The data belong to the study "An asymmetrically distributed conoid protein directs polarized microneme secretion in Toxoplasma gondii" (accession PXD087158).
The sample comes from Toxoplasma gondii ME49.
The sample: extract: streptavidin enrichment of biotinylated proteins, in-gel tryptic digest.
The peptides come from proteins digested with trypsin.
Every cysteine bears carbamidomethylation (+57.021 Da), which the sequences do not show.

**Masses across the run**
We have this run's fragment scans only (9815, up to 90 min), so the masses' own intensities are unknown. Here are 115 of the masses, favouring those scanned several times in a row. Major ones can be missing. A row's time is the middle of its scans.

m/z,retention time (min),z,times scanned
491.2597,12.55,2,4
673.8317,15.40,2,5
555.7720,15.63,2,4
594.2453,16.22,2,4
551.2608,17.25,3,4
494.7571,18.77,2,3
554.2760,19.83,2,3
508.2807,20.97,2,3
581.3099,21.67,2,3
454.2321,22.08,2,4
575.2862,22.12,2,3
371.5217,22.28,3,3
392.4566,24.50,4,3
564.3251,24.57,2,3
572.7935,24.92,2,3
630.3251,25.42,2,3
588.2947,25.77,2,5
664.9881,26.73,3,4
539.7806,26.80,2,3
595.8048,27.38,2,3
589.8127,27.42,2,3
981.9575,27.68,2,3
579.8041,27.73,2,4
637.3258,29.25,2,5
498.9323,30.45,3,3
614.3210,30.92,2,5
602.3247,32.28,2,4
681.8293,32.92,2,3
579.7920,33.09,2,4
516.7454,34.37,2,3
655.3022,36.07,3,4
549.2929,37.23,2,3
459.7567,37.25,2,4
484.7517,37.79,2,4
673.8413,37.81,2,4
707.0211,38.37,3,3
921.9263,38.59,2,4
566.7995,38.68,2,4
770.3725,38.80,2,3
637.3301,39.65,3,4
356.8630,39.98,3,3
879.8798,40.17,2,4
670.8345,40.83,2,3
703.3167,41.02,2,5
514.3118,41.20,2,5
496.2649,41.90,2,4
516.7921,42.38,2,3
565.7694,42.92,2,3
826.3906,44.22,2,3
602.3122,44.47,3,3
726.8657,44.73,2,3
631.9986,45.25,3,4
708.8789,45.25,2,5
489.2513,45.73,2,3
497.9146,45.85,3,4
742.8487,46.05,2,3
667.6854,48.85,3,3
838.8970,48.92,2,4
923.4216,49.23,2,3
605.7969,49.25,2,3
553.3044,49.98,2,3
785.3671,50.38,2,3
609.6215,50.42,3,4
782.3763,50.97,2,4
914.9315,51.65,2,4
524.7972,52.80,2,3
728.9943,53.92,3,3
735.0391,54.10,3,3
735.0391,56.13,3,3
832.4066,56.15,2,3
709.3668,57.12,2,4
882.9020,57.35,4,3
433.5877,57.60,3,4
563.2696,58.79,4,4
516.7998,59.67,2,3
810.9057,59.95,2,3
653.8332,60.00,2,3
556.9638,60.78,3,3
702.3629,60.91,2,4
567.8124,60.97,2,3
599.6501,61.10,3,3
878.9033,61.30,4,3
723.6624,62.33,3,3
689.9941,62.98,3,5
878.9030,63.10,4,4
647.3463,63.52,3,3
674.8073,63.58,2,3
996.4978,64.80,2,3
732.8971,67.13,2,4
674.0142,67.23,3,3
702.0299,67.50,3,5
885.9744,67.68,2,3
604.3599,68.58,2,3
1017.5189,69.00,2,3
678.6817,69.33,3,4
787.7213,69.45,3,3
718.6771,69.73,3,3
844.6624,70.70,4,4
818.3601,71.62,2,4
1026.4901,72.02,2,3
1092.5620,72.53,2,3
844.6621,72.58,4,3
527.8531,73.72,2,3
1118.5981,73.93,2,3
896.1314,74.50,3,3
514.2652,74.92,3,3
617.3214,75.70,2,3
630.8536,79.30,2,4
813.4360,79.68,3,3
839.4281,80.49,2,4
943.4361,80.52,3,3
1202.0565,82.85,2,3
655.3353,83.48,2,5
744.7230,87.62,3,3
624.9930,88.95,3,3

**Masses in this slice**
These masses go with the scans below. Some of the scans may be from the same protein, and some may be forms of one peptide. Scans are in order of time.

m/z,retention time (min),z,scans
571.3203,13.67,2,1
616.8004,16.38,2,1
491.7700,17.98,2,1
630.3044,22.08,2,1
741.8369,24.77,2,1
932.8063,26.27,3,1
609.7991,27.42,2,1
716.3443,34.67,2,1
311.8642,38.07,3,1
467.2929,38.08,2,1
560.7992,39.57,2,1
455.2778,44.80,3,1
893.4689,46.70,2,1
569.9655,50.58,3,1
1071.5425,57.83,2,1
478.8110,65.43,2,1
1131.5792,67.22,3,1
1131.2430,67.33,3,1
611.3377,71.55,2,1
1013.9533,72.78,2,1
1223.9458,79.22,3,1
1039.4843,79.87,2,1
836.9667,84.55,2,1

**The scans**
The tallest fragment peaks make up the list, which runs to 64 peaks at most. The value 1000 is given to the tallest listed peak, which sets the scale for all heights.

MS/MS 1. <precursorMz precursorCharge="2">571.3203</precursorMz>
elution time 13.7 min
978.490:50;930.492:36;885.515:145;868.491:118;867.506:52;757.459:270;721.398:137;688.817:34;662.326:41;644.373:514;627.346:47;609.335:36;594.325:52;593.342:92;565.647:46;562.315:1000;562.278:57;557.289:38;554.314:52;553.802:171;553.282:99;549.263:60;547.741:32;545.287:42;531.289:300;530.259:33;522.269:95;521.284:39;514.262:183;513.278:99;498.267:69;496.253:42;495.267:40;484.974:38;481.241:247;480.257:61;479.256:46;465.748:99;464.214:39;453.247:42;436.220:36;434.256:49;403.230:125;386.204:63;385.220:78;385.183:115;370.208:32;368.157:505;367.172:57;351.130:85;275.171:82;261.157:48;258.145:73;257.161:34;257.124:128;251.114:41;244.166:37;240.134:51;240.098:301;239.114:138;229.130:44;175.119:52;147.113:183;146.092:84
Putative peptide: QQQLLQQQK
Reliability: 0.99
From: Uncharacterized protein (TGME49_299250, A0A125YUL4)
Peak labels:
y_1 +K: 147.113
y_2 +Q: 275.171
y_3 +Q: 403.230
y_4 +Q: 531.289
y_5 +L: 644.373
y_6 +L: 757.459
y_7 +Q: 885.515
b_2 +QQ: 257.124
b_3 +Q: 385.183
b_4 +L: 498.267
y_2-H2O: 257.161
y_2-NH3: 258.145
y_3-H2O: 385.220
y_3-NH3: 386.204
y_4-H2O: 513.278
y_4-NH3: 514.262
y_5-NH3: 627.346
y_7-NH3: 868.491
b_2-H2O: 239.114
b_2-NH3: 240.098
b_3-H2O: 367.172
b_3-NH3: 368.157
b_4-H2O: 480.257
b_4-NH3: 481.241
b_5-H2O: 593.342
b_5-NH3: 594.325
b_6-H2O: 721.398
a_2: 229.130
precursor-H2O++: 562.315
internal QQL: 370.208

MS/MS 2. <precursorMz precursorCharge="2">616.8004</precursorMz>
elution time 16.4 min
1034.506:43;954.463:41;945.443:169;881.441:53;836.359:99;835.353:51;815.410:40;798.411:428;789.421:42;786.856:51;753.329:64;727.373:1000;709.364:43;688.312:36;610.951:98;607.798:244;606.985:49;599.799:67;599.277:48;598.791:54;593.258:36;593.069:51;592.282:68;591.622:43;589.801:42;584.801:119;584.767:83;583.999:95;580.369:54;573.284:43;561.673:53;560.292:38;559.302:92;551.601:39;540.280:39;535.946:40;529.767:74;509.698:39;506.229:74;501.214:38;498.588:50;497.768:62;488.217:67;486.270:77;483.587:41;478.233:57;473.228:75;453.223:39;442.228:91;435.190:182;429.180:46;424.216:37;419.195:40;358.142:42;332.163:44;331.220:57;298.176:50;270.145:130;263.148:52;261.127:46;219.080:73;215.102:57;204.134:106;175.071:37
Putative peptide: SSLM(ox)APGSGGPAGK
Reliability: 0.99
From: Uncharacterized protein (TGME49_299250, A0A125YUL4)
Peak labels:
y_2 +GK: 204.134
y_6: 486.270
y_9 +PGS: 727.373
y_10 +A: 798.411
y_11 +M(ox): 945.443
y_11++: 473.228
y_12++ +L: 529.767
y_13++ +S: 573.284
b_2 +SS: 175.071
b_4 +LM(ox): 435.190
b_5 +A: 506.229
y_9-H2O: 709.364
y_11-CH4SO: 881.441
y_12-CH4SO++: 497.768
b_3-H2O: 270.145
b_5-CH4SO: 442.228
b_5-H2O: 488.217
a_5: 478.233
precursor-CH4SO++: 584.801
precursor-H2O++: 607.798
internal M(ox)A: 219.080
internal LM(ox): 261.127
internal LM(ox)A: 332.163
internal SLM(ox)A: 419.195

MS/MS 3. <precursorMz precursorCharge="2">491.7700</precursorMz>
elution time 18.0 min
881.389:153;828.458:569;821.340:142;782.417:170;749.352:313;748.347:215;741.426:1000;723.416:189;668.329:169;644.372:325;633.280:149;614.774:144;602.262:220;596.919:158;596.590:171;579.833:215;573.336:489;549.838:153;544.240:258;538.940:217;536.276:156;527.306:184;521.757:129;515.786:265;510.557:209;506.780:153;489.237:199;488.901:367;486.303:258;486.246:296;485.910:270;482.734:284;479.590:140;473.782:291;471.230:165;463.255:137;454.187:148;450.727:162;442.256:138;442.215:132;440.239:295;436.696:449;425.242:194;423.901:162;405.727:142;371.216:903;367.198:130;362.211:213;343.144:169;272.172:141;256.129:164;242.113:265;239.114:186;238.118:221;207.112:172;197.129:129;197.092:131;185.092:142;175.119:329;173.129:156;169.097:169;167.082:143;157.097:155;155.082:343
Putative peptide: GPSPASPTLR
Reliability: 0.99
From: WD domain, G-beta repeat-containing protein (TGME49_213060, S8GRI9)
Peak labels:
y_1 +R: 175.119
y_4 +PTL: 486.303
y_5 +S: 573.336
y_6 +A: 644.372
y_7 +P: 741.426
y_7++: 371.216
y_8 +S: 828.458
y_9++ +P: 463.255
b_2 +GP: 155.082
b_3 +S: 242.113
y_7-H2O: 723.416
y_7-H2O++: 362.211
y_8-H2O++: 405.727
internal SPA-H2O: 238.118
internal SPA: 256.129

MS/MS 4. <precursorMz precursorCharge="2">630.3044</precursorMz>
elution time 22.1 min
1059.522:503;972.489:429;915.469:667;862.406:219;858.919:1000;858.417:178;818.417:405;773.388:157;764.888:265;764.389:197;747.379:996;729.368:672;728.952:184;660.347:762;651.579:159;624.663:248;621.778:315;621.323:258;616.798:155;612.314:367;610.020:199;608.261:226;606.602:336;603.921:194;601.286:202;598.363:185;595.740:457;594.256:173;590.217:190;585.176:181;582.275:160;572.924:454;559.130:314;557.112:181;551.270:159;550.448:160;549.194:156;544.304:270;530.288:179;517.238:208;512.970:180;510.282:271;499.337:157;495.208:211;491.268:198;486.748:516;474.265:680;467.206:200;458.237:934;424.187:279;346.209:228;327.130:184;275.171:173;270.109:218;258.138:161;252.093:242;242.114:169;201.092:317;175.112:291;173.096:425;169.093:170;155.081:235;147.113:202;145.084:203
Putative peptide: EASGPASWGAAQK
Reliability: 0.99
From: Uncharacterized protein (TGME49_299250, A0A125YUL4)
Peak labels:
y_1 +K: 147.113
y_2 +Q: 275.171
y_3 +A: 346.209
y_5 +GA: 474.265
y_6 +W: 660.347
y_7 +S: 747.379
y_8 +A: 818.417
y_9 +P: 915.469
y_9++: 458.237
y_10 +G: 972.489
y_10++: 486.748
y_11 +S: 1059.522
y_7-H2O: 729.368
b_3-H2O: 270.109
b_4-H2O: 327.130
b_5-H2O: 424.187
internal GP: 155.081
internal SGP: 242.114

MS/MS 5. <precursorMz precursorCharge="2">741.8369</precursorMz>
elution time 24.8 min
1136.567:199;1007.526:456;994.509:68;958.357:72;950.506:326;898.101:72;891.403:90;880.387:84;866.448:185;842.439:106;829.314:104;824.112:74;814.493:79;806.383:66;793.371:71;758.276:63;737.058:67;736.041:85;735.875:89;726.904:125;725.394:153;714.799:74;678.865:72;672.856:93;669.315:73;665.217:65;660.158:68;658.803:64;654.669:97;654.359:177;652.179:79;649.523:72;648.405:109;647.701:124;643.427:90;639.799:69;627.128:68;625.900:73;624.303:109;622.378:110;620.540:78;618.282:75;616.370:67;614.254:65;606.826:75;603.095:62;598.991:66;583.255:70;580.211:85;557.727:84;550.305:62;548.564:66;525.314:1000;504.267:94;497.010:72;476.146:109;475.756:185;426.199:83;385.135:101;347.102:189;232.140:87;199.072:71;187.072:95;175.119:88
Putative peptide: DACEGPQAEPPVGR
Reliability: 0.99
From: histone acetyltransferase (GCN5B, S8F3V2)
Peak labels:
y_1 +R: 175.119
y_2 +G: 232.140
y_5 +PPV: 525.314
y_6 +E: 654.359
y_7 +A: 725.394
y_9 +PQ: 950.506
y_9++: 475.756
y_10 +G: 1007.526
y_10++: 504.267
y_11 +E: 1136.567
b_2 +DA: 187.072
b_3 +C: 347.102
b_4 +E: 476.146
b_7 +GPQ: 758.276
b_8 +A: 829.314
b_9 +E: 958.357
y_12-H2O++: 639.799
internal PQAE: 426.199

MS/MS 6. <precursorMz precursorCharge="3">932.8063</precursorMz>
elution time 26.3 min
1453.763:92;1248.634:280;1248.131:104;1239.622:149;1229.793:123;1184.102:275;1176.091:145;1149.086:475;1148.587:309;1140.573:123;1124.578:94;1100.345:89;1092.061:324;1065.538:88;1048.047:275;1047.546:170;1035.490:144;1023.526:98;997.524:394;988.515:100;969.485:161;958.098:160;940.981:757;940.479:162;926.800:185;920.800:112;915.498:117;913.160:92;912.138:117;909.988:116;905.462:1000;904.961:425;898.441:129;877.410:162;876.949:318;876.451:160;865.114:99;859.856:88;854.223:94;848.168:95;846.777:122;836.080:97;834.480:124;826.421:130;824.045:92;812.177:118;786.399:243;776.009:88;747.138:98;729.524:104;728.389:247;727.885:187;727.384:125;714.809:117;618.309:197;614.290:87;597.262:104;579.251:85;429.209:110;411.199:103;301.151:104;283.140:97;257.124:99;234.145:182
Putative peptide: AAGTQANSTLAGPGGSPQSQVKPAPTADSK at M+2
Reliability: 0.85
From: Uncharacterized protein (TGME49_299250, A0A125YUL4)
Peak labels:
y_2 +SK: 234.145
y_6: 618.309
y_8 +PA: 786.399
y_14: 1453.763
y_14++: 727.384
y_18++: 876.451
y_19++ +G: 904.961
y_20++ +A: 940.479
y_22++ +TL: 1047.546
b_4: 301.151
b_5 +Q: 429.209
b_7 +AN: 614.290
b_13: 1140.573
y_21-NH3++: 988.515
b_4-H2O: 283.140
b_5-H2O: 411.199
b_7-NH3: 597.262
y_14++ M+1: 727.885
y_14++ M+2: 728.389
y_18++ M+1: 876.949
y_19++ M+1: 905.462
y_20++ M+1: 940.981
y_22++ M+1: 1048.047

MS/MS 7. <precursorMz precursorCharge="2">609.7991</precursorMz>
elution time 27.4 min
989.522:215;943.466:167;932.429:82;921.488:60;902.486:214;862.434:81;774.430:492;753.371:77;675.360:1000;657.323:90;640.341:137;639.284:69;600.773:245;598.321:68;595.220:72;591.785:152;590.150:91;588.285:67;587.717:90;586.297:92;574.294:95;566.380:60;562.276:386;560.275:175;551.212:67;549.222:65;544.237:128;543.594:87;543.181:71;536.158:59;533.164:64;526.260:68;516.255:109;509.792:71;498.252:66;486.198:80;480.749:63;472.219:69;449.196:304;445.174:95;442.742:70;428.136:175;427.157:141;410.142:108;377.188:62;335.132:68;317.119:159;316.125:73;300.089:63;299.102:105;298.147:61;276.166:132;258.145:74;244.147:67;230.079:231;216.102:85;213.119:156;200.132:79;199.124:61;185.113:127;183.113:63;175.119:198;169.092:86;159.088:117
Putative peptide: DNSQVLINCR
Reliability: 0.99
From: Small nuclear ribonucleoprotein Sm D2 (TGME49_270830, S8F4P0)
Peak labels:
y_1 +R: 175.119
y_3 +NC: 449.196
y_4 +I: 562.276
y_5 +L: 675.360
y_6 +V: 774.430
y_7 +Q: 902.486
y_8 +S: 989.522
b_2 +DN: 230.079
b_4 +SQ: 445.174
b_5 +V: 544.237
b_6 +L: 657.323
b_3-H2O: 299.102
b_4-H2O: 427.157
b_4-NH3: 428.136
b_7-NH3: 753.371

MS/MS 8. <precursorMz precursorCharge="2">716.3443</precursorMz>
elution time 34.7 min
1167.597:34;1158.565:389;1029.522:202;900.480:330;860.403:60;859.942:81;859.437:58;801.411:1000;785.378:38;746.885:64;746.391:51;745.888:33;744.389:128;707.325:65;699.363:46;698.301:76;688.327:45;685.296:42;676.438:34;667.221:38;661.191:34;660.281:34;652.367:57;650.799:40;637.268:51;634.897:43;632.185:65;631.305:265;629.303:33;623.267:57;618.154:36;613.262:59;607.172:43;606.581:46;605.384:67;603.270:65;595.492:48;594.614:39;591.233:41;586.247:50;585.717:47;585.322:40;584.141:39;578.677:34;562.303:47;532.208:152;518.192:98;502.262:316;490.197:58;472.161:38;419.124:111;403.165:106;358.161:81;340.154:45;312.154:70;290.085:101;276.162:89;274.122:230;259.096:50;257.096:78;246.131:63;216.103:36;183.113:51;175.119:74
Putative peptide: LCEEVGIEPETR
Reliability: 0.99
From: histone acetyltransferase (GCN5B, S8F3V2)
Peak labels:
y_1 +R: 175.119
y_4 +PET: 502.262
y_5 +E: 631.305
y_6 +I: 744.389
y_7 +G: 801.411
y_8 +V: 900.480
y_9 +E: 1029.522
y_10 +E: 1158.565
b_2 +LC: 274.122
b_3 +E: 403.165
b_4 +E: 532.208
y_11-H2O++: 650.799
b_5-H2O: 613.262
internal EEV: 358.161
internal CEE: 419.124
internal CEEV: 518.192

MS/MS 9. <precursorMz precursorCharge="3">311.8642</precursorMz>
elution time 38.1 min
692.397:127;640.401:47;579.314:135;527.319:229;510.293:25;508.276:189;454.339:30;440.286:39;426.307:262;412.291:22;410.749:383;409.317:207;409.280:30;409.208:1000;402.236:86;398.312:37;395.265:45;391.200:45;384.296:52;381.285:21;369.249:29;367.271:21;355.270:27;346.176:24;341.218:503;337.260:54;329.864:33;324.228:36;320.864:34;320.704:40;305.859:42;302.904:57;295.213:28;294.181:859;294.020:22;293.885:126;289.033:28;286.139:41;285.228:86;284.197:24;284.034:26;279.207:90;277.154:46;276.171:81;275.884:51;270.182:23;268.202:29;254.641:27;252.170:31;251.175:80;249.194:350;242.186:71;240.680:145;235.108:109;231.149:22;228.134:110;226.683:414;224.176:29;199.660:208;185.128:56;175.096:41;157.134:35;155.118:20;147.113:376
Putative peptide: LKLAVDFK
Reliability: 0.99
From: GOLD domain-containing protein (TGME49_289800, A0A125YFZ6)
Peak labels:
y_1 +K: 147.113
y_2 +F: 294.181
y_3 +D: 409.208
y_4 +V: 508.276
y_4++: 254.641
y_5 +A: 579.314
y_6 +L: 692.397
y_7++ +K: 410.749
b_2 +LK: 242.186
b_3 +L: 355.270
b_4 +A: 426.307
b_6 +VD: 640.401
b_6++: 320.704
y_2-H2O: 276.171
y_2-NH3: 277.154
y_3-H2O: 391.200
y_7-NH3++: 402.236
b_2-H2O: 224.176
b_3-H2O: 337.260
b_4-NH3: 409.280
a_4: 398.312
precursor-H2O+++: 305.859
internal LA-CO: 157.134
internal LA: 185.128
internal LAV: 284.197
internal AVD: 286.139
internal KLAV: 412.291

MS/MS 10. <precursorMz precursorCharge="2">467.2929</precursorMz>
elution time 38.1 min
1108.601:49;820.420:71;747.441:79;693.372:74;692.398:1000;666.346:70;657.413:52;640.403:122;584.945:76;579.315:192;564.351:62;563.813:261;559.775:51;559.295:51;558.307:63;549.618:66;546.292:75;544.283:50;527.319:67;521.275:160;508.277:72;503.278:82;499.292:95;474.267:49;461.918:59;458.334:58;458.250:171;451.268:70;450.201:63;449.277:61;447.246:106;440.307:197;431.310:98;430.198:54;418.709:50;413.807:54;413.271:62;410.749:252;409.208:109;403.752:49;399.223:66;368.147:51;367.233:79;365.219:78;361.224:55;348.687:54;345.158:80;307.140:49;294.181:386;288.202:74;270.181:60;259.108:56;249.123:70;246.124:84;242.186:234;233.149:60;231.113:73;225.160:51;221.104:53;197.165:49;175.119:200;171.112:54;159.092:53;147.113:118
Same neutral mass as scan 9, in a different charge state and at about the same time. Shared peaks include that scan's b_6, y_1, y_2, y_3, y_4, y_5, y_6 and y_7++.
Putative peptide: LKLAVDFK
Reliability: 0.99
From: GOLD domain-containing protein (TGME49_289800, A0A125YFZ6)
Peak labels:
y_1 +K: 147.113
y_2 +F: 294.181
y_3 +D: 409.208
y_4 +V: 508.277
y_5 +A: 579.315
y_6 +L: 692.398
y_7++ +K: 410.749
b_2 +LK: 242.186
b_6: 640.403
b_2-NH3: 225.160
internal LAVD: 399.223

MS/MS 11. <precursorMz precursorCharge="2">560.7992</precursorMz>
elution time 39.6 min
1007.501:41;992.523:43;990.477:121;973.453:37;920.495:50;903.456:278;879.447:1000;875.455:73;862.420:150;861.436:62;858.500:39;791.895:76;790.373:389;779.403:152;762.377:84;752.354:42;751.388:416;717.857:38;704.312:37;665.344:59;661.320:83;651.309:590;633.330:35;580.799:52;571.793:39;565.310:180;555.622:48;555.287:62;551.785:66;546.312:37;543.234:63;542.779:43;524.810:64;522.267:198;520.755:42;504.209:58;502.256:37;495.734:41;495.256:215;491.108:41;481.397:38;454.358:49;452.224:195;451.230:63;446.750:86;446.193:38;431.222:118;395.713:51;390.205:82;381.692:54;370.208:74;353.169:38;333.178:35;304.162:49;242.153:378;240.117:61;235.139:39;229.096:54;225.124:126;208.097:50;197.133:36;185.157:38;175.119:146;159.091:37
Putative peptide: LQQWINYR
Reliability: 0.99
From: Sm protein B (TGME49_300280, A0A125YHJ7)
Peak labels:
y_1 +R: 175.119
y_3 +NY: 452.224
y_4 +I: 565.310
y_5 +W: 751.388
y_6 +Q: 879.447
y_7 +Q: 1007.501
b_2 +LQ: 242.153
b_3 +Q: 370.208
y_6-NH3: 862.420
y_7-NH3: 990.477
b_2-NH3: 225.124
W immonium: 159.091
Looks chimeric with: VFREEELKEAFER (3+), giving y_2 304.162, y_3 451.230, y_4 522.267, y_5 651.309, y_6 779.403, b_6 790.373, b_7 903.456

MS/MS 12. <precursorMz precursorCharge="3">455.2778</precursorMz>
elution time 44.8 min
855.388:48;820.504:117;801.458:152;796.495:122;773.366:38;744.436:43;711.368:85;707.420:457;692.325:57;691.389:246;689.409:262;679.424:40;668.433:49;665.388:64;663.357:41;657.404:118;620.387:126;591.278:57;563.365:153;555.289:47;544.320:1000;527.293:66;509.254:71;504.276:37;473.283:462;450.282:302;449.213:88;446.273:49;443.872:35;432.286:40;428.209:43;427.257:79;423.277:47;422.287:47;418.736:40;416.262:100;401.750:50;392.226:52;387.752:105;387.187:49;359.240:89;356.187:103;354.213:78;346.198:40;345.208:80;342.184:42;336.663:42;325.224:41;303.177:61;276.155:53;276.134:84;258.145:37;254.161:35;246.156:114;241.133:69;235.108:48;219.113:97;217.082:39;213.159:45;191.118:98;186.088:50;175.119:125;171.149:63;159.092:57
Putative peptide: RPPVLGSIANLAR
Reliability: 0.99
From: Uncharacterized protein (TGME49_299250, A0A125YUL4)
Peak labels:
y_1 +R: 175.119
y_2 +A: 246.156
y_3 +L: 359.240
y_4 +N: 473.283
y_5 +A: 544.320
y_6 +I: 657.404
y_7 +S: 744.436
y_8 +G: 801.458
b_2 +RP: 254.161
b_4 +PV: 450.282
b_5 +L: 563.365
b_6 +G: 620.387
b_7 +S: 707.420
b_7++: 354.213
b_8 +I: 820.504
b_9++ +A: 446.273
y_5-NH3: 527.293
y_8-H2O++: 392.226
b_7-H2O: 689.409
b_7-H2O++: 345.208
b_8-H2O++: 401.750
a_4: 422.287
a_7: 679.424
internal AN: 186.088
internal VL: 213.159
internal LGS: 258.145

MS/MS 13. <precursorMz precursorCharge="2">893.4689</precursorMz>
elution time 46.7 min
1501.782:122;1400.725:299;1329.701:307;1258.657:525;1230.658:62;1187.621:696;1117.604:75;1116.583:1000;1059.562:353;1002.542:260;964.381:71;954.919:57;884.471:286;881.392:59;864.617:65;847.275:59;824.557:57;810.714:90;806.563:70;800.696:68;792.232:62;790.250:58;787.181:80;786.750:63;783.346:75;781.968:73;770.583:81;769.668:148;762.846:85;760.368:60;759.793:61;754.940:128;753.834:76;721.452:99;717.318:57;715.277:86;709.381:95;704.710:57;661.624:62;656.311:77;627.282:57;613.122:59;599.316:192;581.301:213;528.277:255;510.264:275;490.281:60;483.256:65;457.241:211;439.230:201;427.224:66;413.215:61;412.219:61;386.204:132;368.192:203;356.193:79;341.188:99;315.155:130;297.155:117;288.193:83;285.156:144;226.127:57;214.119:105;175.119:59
Putative peptide: AAAATAAAAGGPTSNLAMLR
Reliability: 0.99
From: Uncharacterized protein (TGME49_299250, A0A125YUL4)
Peak labels:
y_1 +R: 175.119
y_4 +AML: 490.281
y_9: 1002.542
y_10 +G: 1059.562
y_11 +G: 1116.583
y_12 +A: 1187.621
y_13 +A: 1258.657
y_14 +A: 1329.701
y_15 +A: 1400.725
y_16 +T: 1501.782
b_3 +AAA: 214.119
b_4 +A: 285.156
b_5 +T: 386.204
b_6 +A: 457.241
b_7 +A: 528.277
b_8 +A: 599.316
b_5-H2O: 368.192
b_6-H2O: 439.230
b_7-H2O: 510.264
b_8-H2O: 581.301
precursor-H2O++: 884.471

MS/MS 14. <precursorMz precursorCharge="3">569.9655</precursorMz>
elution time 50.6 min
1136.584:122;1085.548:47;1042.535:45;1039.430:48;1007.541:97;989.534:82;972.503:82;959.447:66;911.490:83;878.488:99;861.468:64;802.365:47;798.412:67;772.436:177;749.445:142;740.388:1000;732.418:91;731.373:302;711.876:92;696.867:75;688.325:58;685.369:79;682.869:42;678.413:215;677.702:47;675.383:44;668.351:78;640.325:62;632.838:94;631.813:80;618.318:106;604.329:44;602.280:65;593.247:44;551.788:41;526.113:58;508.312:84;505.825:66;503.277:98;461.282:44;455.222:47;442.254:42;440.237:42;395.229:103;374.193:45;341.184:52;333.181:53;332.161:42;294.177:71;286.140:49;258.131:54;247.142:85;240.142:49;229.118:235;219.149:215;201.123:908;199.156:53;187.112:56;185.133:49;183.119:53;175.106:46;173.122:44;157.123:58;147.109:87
Putative peptide: DLGSAKEEEAGLITFK
Reliability: 0.99
From: histone acetyltransferase (GCN5B, S8F3V2)
Peak labels:
y_2 +FK: 294.177
y_3 +T: 395.229
y_4 +I: 508.312
y_6 +GL: 678.413
y_7 +A: 749.445
y_8 +E: 878.488
y_9 +E: 1007.541
y_10 +E: 1136.584
y_11++ +K: 632.838
y_12++ +A: 668.351
y_13++ +S: 711.876
y_14++ +G: 740.388
b_2 +DL: 229.118
b_3 +G: 286.140
y_7-NH3: 732.418
y_8-NH3: 861.468
y_9-H2O: 989.534
y_14-H2O++: 731.373
a_2: 201.123

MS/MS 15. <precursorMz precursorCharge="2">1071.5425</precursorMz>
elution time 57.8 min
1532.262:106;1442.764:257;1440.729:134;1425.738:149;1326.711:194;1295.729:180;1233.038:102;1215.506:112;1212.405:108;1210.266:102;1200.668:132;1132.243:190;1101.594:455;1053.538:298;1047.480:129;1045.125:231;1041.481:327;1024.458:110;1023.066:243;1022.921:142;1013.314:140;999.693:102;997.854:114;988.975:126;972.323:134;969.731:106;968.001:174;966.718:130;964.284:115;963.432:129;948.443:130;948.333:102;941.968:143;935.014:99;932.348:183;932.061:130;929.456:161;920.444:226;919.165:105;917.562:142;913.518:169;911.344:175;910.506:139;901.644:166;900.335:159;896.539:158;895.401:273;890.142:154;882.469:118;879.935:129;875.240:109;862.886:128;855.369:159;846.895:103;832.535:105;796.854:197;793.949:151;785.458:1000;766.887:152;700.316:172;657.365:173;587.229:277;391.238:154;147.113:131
Putative peptide: AQEEEIQNVTSGAPPSILMK
Reliability: 0.90
From: Uncharacterized protein (TGME49_299250, A0A125YUL4)
Peak labels:
y_1 +K: 147.113
y_3 +LM: 391.238
y_7: 785.458
y_9 +GA: 913.518
y_11 +TS: 1101.594
y_12 +V: 1200.668
y_14 +QN: 1442.764
b_5: 587.229
b_6 +I: 700.316
b_9 +QNV: 1041.481
y_14-NH3: 1425.738
b_9-NH3: 1024.458

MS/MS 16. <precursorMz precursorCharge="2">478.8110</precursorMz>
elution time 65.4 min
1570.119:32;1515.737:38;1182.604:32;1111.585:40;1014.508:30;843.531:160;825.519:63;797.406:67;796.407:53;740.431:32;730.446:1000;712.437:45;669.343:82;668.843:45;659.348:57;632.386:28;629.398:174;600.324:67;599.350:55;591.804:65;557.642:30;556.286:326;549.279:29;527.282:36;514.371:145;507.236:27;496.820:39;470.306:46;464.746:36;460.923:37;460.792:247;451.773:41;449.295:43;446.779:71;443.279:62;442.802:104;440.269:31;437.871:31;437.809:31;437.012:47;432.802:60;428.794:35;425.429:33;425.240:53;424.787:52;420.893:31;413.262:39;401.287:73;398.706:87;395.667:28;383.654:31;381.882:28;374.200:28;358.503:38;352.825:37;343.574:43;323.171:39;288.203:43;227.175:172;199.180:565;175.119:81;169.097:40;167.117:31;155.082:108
Putative peptide: LLTDLLIR
Reliability: 0.99
From: WD domain, G-beta repeat-containing protein (TGME49_213060, S8GRI9)
Peak labels:
y_1 +R: 175.119
y_2 +I: 288.203
y_3 +L: 401.287
y_4 +L: 514.371
y_5 +D: 629.398
y_6 +T: 730.446
y_7 +L: 843.531
b_2 +LL: 227.175
y_6-H2O: 712.437
y_7-H2O: 825.519
y_7-H2O++: 413.262
b_4-H2O: 425.240
a_2: 199.180

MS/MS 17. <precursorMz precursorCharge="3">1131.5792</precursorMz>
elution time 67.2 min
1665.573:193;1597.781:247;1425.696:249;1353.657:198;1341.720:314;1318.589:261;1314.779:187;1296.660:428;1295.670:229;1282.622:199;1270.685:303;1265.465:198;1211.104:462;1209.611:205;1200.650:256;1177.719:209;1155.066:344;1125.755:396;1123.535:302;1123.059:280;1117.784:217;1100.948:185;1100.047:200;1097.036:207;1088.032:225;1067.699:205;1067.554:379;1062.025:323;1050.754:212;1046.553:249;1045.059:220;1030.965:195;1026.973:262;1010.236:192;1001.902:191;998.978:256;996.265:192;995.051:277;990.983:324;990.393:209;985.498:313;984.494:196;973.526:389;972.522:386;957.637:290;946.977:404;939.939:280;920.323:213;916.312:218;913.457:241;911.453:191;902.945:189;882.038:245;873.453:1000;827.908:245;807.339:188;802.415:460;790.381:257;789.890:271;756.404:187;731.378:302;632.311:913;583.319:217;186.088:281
Putative peptide: ATTRPSAAPMPSNAATAGPAASAAANLVAAVSQQNR at M+1
Reliability: 0.90
From: Uncharacterized protein (TGME49_299250, A0A125YUL4)
Peak labels:
y_5: 632.311
y_6 +V: 731.378
y_7 +A: 802.415
y_8 +A: 873.453
y_9 +V: 972.522
y_12 +ANL: 1270.685
y_13 +A: 1341.720
b_8: 756.404
b_10 +PM: 984.494
b_13 +PSN: 1282.622
b_14 +A: 1353.657
b_20++: 911.453
b_21++ +A: 946.977
b_25++: 1097.036
b_29++: 1295.670
y_23-H2O++: 1046.553
b_17-H2O++: 789.890
b_17-NH3++: 790.381
b_20-NH3++: 902.945
b_25-H2O++: 1088.032
y_9 M+1: 973.526
b_10 M+1: 985.498

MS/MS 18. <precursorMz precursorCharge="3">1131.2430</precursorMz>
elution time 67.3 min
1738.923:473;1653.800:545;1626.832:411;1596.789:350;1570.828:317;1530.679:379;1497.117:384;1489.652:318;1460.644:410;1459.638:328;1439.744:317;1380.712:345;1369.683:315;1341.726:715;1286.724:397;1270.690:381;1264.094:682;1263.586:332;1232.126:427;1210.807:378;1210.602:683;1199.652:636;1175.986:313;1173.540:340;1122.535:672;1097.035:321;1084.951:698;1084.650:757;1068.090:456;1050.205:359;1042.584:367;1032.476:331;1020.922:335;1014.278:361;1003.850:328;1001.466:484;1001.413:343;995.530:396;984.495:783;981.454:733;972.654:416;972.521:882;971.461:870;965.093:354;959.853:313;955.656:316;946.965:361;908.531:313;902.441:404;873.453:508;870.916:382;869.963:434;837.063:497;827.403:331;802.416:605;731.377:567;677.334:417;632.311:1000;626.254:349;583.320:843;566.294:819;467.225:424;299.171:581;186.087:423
Putative peptide: ATTRPSAAPMPSNAATAGPAASAAANLVAAVSQQNR
Reliability: 0.90
From: Uncharacterized protein (TGME49_299250, A0A125YUL4)
Peak labels:
y_5: 632.311
y_6 +V: 731.377
y_7 +A: 802.416
y_8 +A: 873.453
y_9 +V: 972.521
y_11 +NL: 1199.652
y_12 +A: 1270.690
y_13 +A: 1341.726
y_16 +ASA: 1570.828
y_18 +PA: 1738.923
y_18++: 869.963
b_10: 984.495
b_14++: 677.334
b_17 +ATA: 1596.789
b_18 +G: 1653.800
b_18++: 827.403
b_21++ +PAA: 946.965
b_25++: 1097.035
b_27++ +NL: 1210.602
b_31++: 1380.712
b_20-H2O++: 902.441
internal ANL: 299.171

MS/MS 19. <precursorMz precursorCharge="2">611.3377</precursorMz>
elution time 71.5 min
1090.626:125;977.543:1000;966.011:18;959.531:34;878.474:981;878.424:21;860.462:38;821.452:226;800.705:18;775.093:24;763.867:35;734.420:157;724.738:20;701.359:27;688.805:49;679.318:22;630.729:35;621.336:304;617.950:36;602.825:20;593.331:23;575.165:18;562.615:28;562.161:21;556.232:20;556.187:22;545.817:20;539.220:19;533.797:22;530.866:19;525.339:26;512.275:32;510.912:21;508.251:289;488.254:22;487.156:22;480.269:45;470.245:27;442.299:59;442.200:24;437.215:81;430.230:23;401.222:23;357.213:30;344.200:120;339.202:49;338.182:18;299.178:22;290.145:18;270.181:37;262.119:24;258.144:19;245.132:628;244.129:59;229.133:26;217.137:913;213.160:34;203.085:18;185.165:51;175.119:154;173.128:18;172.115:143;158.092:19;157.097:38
Putative peptide: MLVGSLLAFDR
Reliability: 0.99
From: Sm protein B (TGME49_300280, A0A125YHJ7)
Peak labels:
y_1 +R: 175.119
y_2 +D: 290.145
y_3 +F: 437.215
y_4 +A: 508.251
y_5 +L: 621.336
y_6 +L: 734.420
y_7 +S: 821.452
y_8 +G: 878.474
y_9 +V: 977.543
y_10 +L: 1090.626
y_10++: 545.817
b_2 +ML: 245.132
b_3 +V: 344.200
b_4 +G: 401.222
b_5 +S: 488.254
y_1-NH3: 158.092
y_8-H2O: 860.462
y_9-H2O: 959.531
y_9-H2O++: 480.269
b_5-H2O: 470.245
a_2: 217.137
precursor-NH3++: 602.825
internal VG: 157.097
internal LV-CO: 185.165
internal LV: 213.160
internal VGS: 244.129
internal GSL: 258.144
internal LVG: 270.181
internal LVGS: 357.213

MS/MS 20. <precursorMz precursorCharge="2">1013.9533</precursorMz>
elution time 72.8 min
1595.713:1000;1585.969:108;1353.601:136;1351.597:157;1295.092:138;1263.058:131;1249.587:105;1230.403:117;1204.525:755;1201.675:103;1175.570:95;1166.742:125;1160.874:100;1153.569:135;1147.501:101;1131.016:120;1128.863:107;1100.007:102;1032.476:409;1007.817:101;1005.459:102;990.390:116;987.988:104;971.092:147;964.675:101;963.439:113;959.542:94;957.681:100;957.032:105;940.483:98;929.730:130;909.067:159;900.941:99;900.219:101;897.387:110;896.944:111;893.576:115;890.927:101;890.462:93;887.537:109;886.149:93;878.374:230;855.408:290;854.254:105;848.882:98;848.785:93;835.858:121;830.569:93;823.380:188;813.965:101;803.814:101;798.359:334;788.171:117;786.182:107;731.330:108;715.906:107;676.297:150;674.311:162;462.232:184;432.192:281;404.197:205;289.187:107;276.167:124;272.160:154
Putative peptide: TGLCPFFGDGPFGPDGETR
Reliability: 0.99
From: histone acetyltransferase (GCN5B, S8F3V2)
Peak labels:
y_2 +TR: 276.167
y_4 +GE: 462.232
y_6 +PD: 674.311
y_7 +G: 731.330
y_10 +GPF: 1032.476
y_11 +D: 1147.501
y_12 +G: 1204.525
y_13 +F: 1351.597
y_13++: 676.297
y_15 +PF: 1595.713
y_15++: 798.359
y_16++ +C: 878.374
y_18++ +GL: 963.439
b_3 +TGL: 272.160
b_4 +C: 432.192
b_7 +PFF: 823.380
b_13: 1353.601
a_4: 404.197

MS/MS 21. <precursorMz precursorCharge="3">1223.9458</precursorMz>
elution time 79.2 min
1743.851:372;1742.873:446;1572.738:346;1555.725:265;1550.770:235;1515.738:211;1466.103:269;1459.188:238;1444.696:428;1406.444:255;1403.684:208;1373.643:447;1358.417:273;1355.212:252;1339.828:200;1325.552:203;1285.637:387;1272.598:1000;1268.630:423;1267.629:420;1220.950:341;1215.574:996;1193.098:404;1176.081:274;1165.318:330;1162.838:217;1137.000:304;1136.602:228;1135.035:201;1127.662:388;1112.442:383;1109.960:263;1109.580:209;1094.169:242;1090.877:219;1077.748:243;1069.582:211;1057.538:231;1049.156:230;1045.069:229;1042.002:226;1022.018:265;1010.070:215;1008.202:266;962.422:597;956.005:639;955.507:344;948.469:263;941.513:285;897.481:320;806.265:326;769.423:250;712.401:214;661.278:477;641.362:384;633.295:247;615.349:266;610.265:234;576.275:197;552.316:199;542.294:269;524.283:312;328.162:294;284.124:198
Putative peptide: AQQTLVAGGASDSVPIMTSLGLQATGPRPGFGPGEASSG
Reliability: 0.90
From: Uncharacterized protein (TGME49_299250, A0A125YUL4)
Peak labels:
y_8: 661.278
y_11 +PGF: 962.422
y_13 +PR: 1215.574
y_14 +G: 1272.598
y_15 +T: 1373.643
y_16 +A: 1444.696
y_17 +Q: 1572.738
y_25++: 1193.098
b_3 +AQQ: 328.162
b_5 +TL: 542.294
b_6 +V: 641.362
b_7 +A: 712.401
b_8 +G: 769.423
b_10 +GA: 897.481
b_14: 1285.637
y_17-NH3: 1555.725
b_5-H2O: 524.283
b_14-H2O: 1267.629
internal PGE: 284.124
b_14-H2O M+1: 1268.630

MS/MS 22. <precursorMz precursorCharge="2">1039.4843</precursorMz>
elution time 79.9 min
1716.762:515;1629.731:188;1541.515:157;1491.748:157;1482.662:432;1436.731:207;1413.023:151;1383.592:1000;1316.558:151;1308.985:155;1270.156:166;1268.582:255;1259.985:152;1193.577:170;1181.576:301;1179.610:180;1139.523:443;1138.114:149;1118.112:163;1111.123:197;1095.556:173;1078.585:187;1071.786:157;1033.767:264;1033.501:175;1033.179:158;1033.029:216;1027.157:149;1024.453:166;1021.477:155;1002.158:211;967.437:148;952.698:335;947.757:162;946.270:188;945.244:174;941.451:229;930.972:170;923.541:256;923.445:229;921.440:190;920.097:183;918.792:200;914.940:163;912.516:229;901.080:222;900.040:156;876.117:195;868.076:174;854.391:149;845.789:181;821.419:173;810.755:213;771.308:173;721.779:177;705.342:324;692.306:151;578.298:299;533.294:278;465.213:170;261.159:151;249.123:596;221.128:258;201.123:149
Putative peptide: TFLSFVDETADFGDASVEK
Reliability: 0.99
From: histone acetyltransferase (GCN5B, S8F3V2)
Peak labels:
y_5: 533.294
y_7 +GD: 705.342
y_9 +DF: 967.437
y_11 +TA: 1139.523
y_13 +DE: 1383.592
y_13++: 692.306
y_14 +V: 1482.662
y_15 +F: 1629.731
y_16 +S: 1716.762
b_2 +TF: 249.123
b_5-H2O: 578.298
b_8-H2O: 921.440
a_2: 221.128

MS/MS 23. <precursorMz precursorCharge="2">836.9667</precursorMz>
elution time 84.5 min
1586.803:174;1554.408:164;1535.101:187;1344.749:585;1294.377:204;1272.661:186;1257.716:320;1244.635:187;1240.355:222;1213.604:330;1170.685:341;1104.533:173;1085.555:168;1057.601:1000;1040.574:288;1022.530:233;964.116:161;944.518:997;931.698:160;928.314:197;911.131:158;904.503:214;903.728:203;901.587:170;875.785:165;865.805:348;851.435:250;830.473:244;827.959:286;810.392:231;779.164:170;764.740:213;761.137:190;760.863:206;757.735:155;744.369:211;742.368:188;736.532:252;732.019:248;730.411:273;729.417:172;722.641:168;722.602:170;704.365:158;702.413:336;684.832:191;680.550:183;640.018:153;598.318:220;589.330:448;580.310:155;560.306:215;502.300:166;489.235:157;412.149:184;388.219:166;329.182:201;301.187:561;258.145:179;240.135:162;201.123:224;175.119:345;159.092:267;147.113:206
Putative peptide: LSGASSLLNQISDVLR
Reliability: 0.99
From: Uncharacterized protein (TGME49_299250, A0A125YUL4)
Peak labels:
y_1 +R: 175.119
y_4 +DVL: 502.300
y_5 +S: 589.330
y_6 +I: 702.413
y_7 +Q: 830.473
y_8 +N: 944.518
y_9 +L: 1057.601
y_10 +L: 1170.685
y_11 +S: 1257.716
y_12 +S: 1344.749
b_2 +LS: 201.123
b_3 +G: 258.145
b_4 +A: 329.182
b_8: 729.417
y_9-NH3: 1040.574
b_3-H2O: 240.135
b_7-H2O: 598.318
a_4: 301.187
precursor-H2O++: 827.959

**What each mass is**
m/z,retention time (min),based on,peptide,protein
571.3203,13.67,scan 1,QQQLLQQQK,Uncharacterized protein (A0A125YUL4)
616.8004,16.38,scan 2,SSLM(ox)APGSGGPAGK,Uncharacterized protein (A0A125YUL4)
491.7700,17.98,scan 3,GPSPASPTLR,"WD domain, G-beta repeat-containing protein (S8GRI9)"
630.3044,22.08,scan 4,EASGPASWGAAQK,Uncharacterized protein (A0A125YUL4)
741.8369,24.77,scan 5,DACEGPQAEPPVGR,GCN5B
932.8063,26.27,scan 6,AAGTQANSTLAGPGGSPQSQVKPAPTADSK at M+2,Uncharacterized protein (A0A125YUL4)
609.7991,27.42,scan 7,DNSQVLINCR,Small nuclear ribonucleoprotein Sm D2 (S8F4P0)
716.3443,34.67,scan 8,LCEEVGIEPETR,GCN5B
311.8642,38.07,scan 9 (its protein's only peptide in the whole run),LKLAVDFK,GOLD domain-containing protein (A0A125YFZ6) (rests on one peptide)
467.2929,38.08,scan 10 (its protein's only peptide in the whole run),LKLAVDFK,GOLD domain-containing protein (A0A125YFZ6) (rests on one peptide)
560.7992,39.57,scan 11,LQQWINYR,Sm protein B (A0A125YHJ7)
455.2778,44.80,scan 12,RPPVLGSIANLAR,Uncharacterized protein (A0A125YUL4)
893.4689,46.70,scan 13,AAAATAAAAGGPTSNLAMLR,Uncharacterized protein (A0A125YUL4)
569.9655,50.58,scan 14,DLGSAKEEEAGLITFK,GCN5B
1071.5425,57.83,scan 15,AQEEEIQNVTSGAPPSILMK,Uncharacterized protein (A0A125YUL4)
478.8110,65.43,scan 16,LLTDLLIR,"WD domain, G-beta repeat-containing protein (S8GRI9)"
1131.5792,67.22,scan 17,ATTRPSAAPMPSNAATAGPAASAAANLVAAVSQQNR at M+1,Uncharacterized protein (A0A125YUL4)
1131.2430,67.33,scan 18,ATTRPSAAPMPSNAATAGPAASAAANLVAAVSQQNR,Uncharacterized protein (A0A125YUL4)
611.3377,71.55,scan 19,MLVGSLLAFDR,Sm protein B (A0A125YHJ7)
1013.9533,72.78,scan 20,TGLCPFFGDGPFGPDGETR,GCN5B
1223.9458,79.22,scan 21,AQQTLVAGGASDSVPIMTSLGLQATGPRPGFGPGEASSG,Uncharacterized protein (A0A125YUL4)
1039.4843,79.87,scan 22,TFLSFVDETADFGDASVEK,GCN5B
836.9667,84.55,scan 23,LSGASSLLNQISDVLR,Uncharacterized protein (A0A125YUL4)

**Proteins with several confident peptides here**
- Scans 1, 2, 4, 6, 12, 13, 15, 17, 18, 21 and 23: 10 peptides of Uncharacterized protein (TGME49_299250, A0A125YUL4). These scans cover residues 318-337, 470-482, 520-539, 588-601, 857-892, 1002-1010, 1110-1125 and 1127-1208 of its 1208 residues.
- Scans 3 and 16: 2 peptides of WD domain, G-beta repeat-containing protein (TGME49_213060, S8GRI9). These scans cover residues 1817-1826 and 2961-2968 of its 3086 residues.
- Scans 5, 8, 14, 20 and 22: 5 peptides of histone acetyltransferase (GCN5B, S8F3V2). These scans cover residues 321-334, 416-434, 453-471, 578-589 and 619-634 of its 1032 residues.
- Scans 11 and 19: 2 peptides of Sm protein B (TGME49_300280, A0A125YHJ7). These scans cover residues 8-15 and 25-35 of its 169 residues.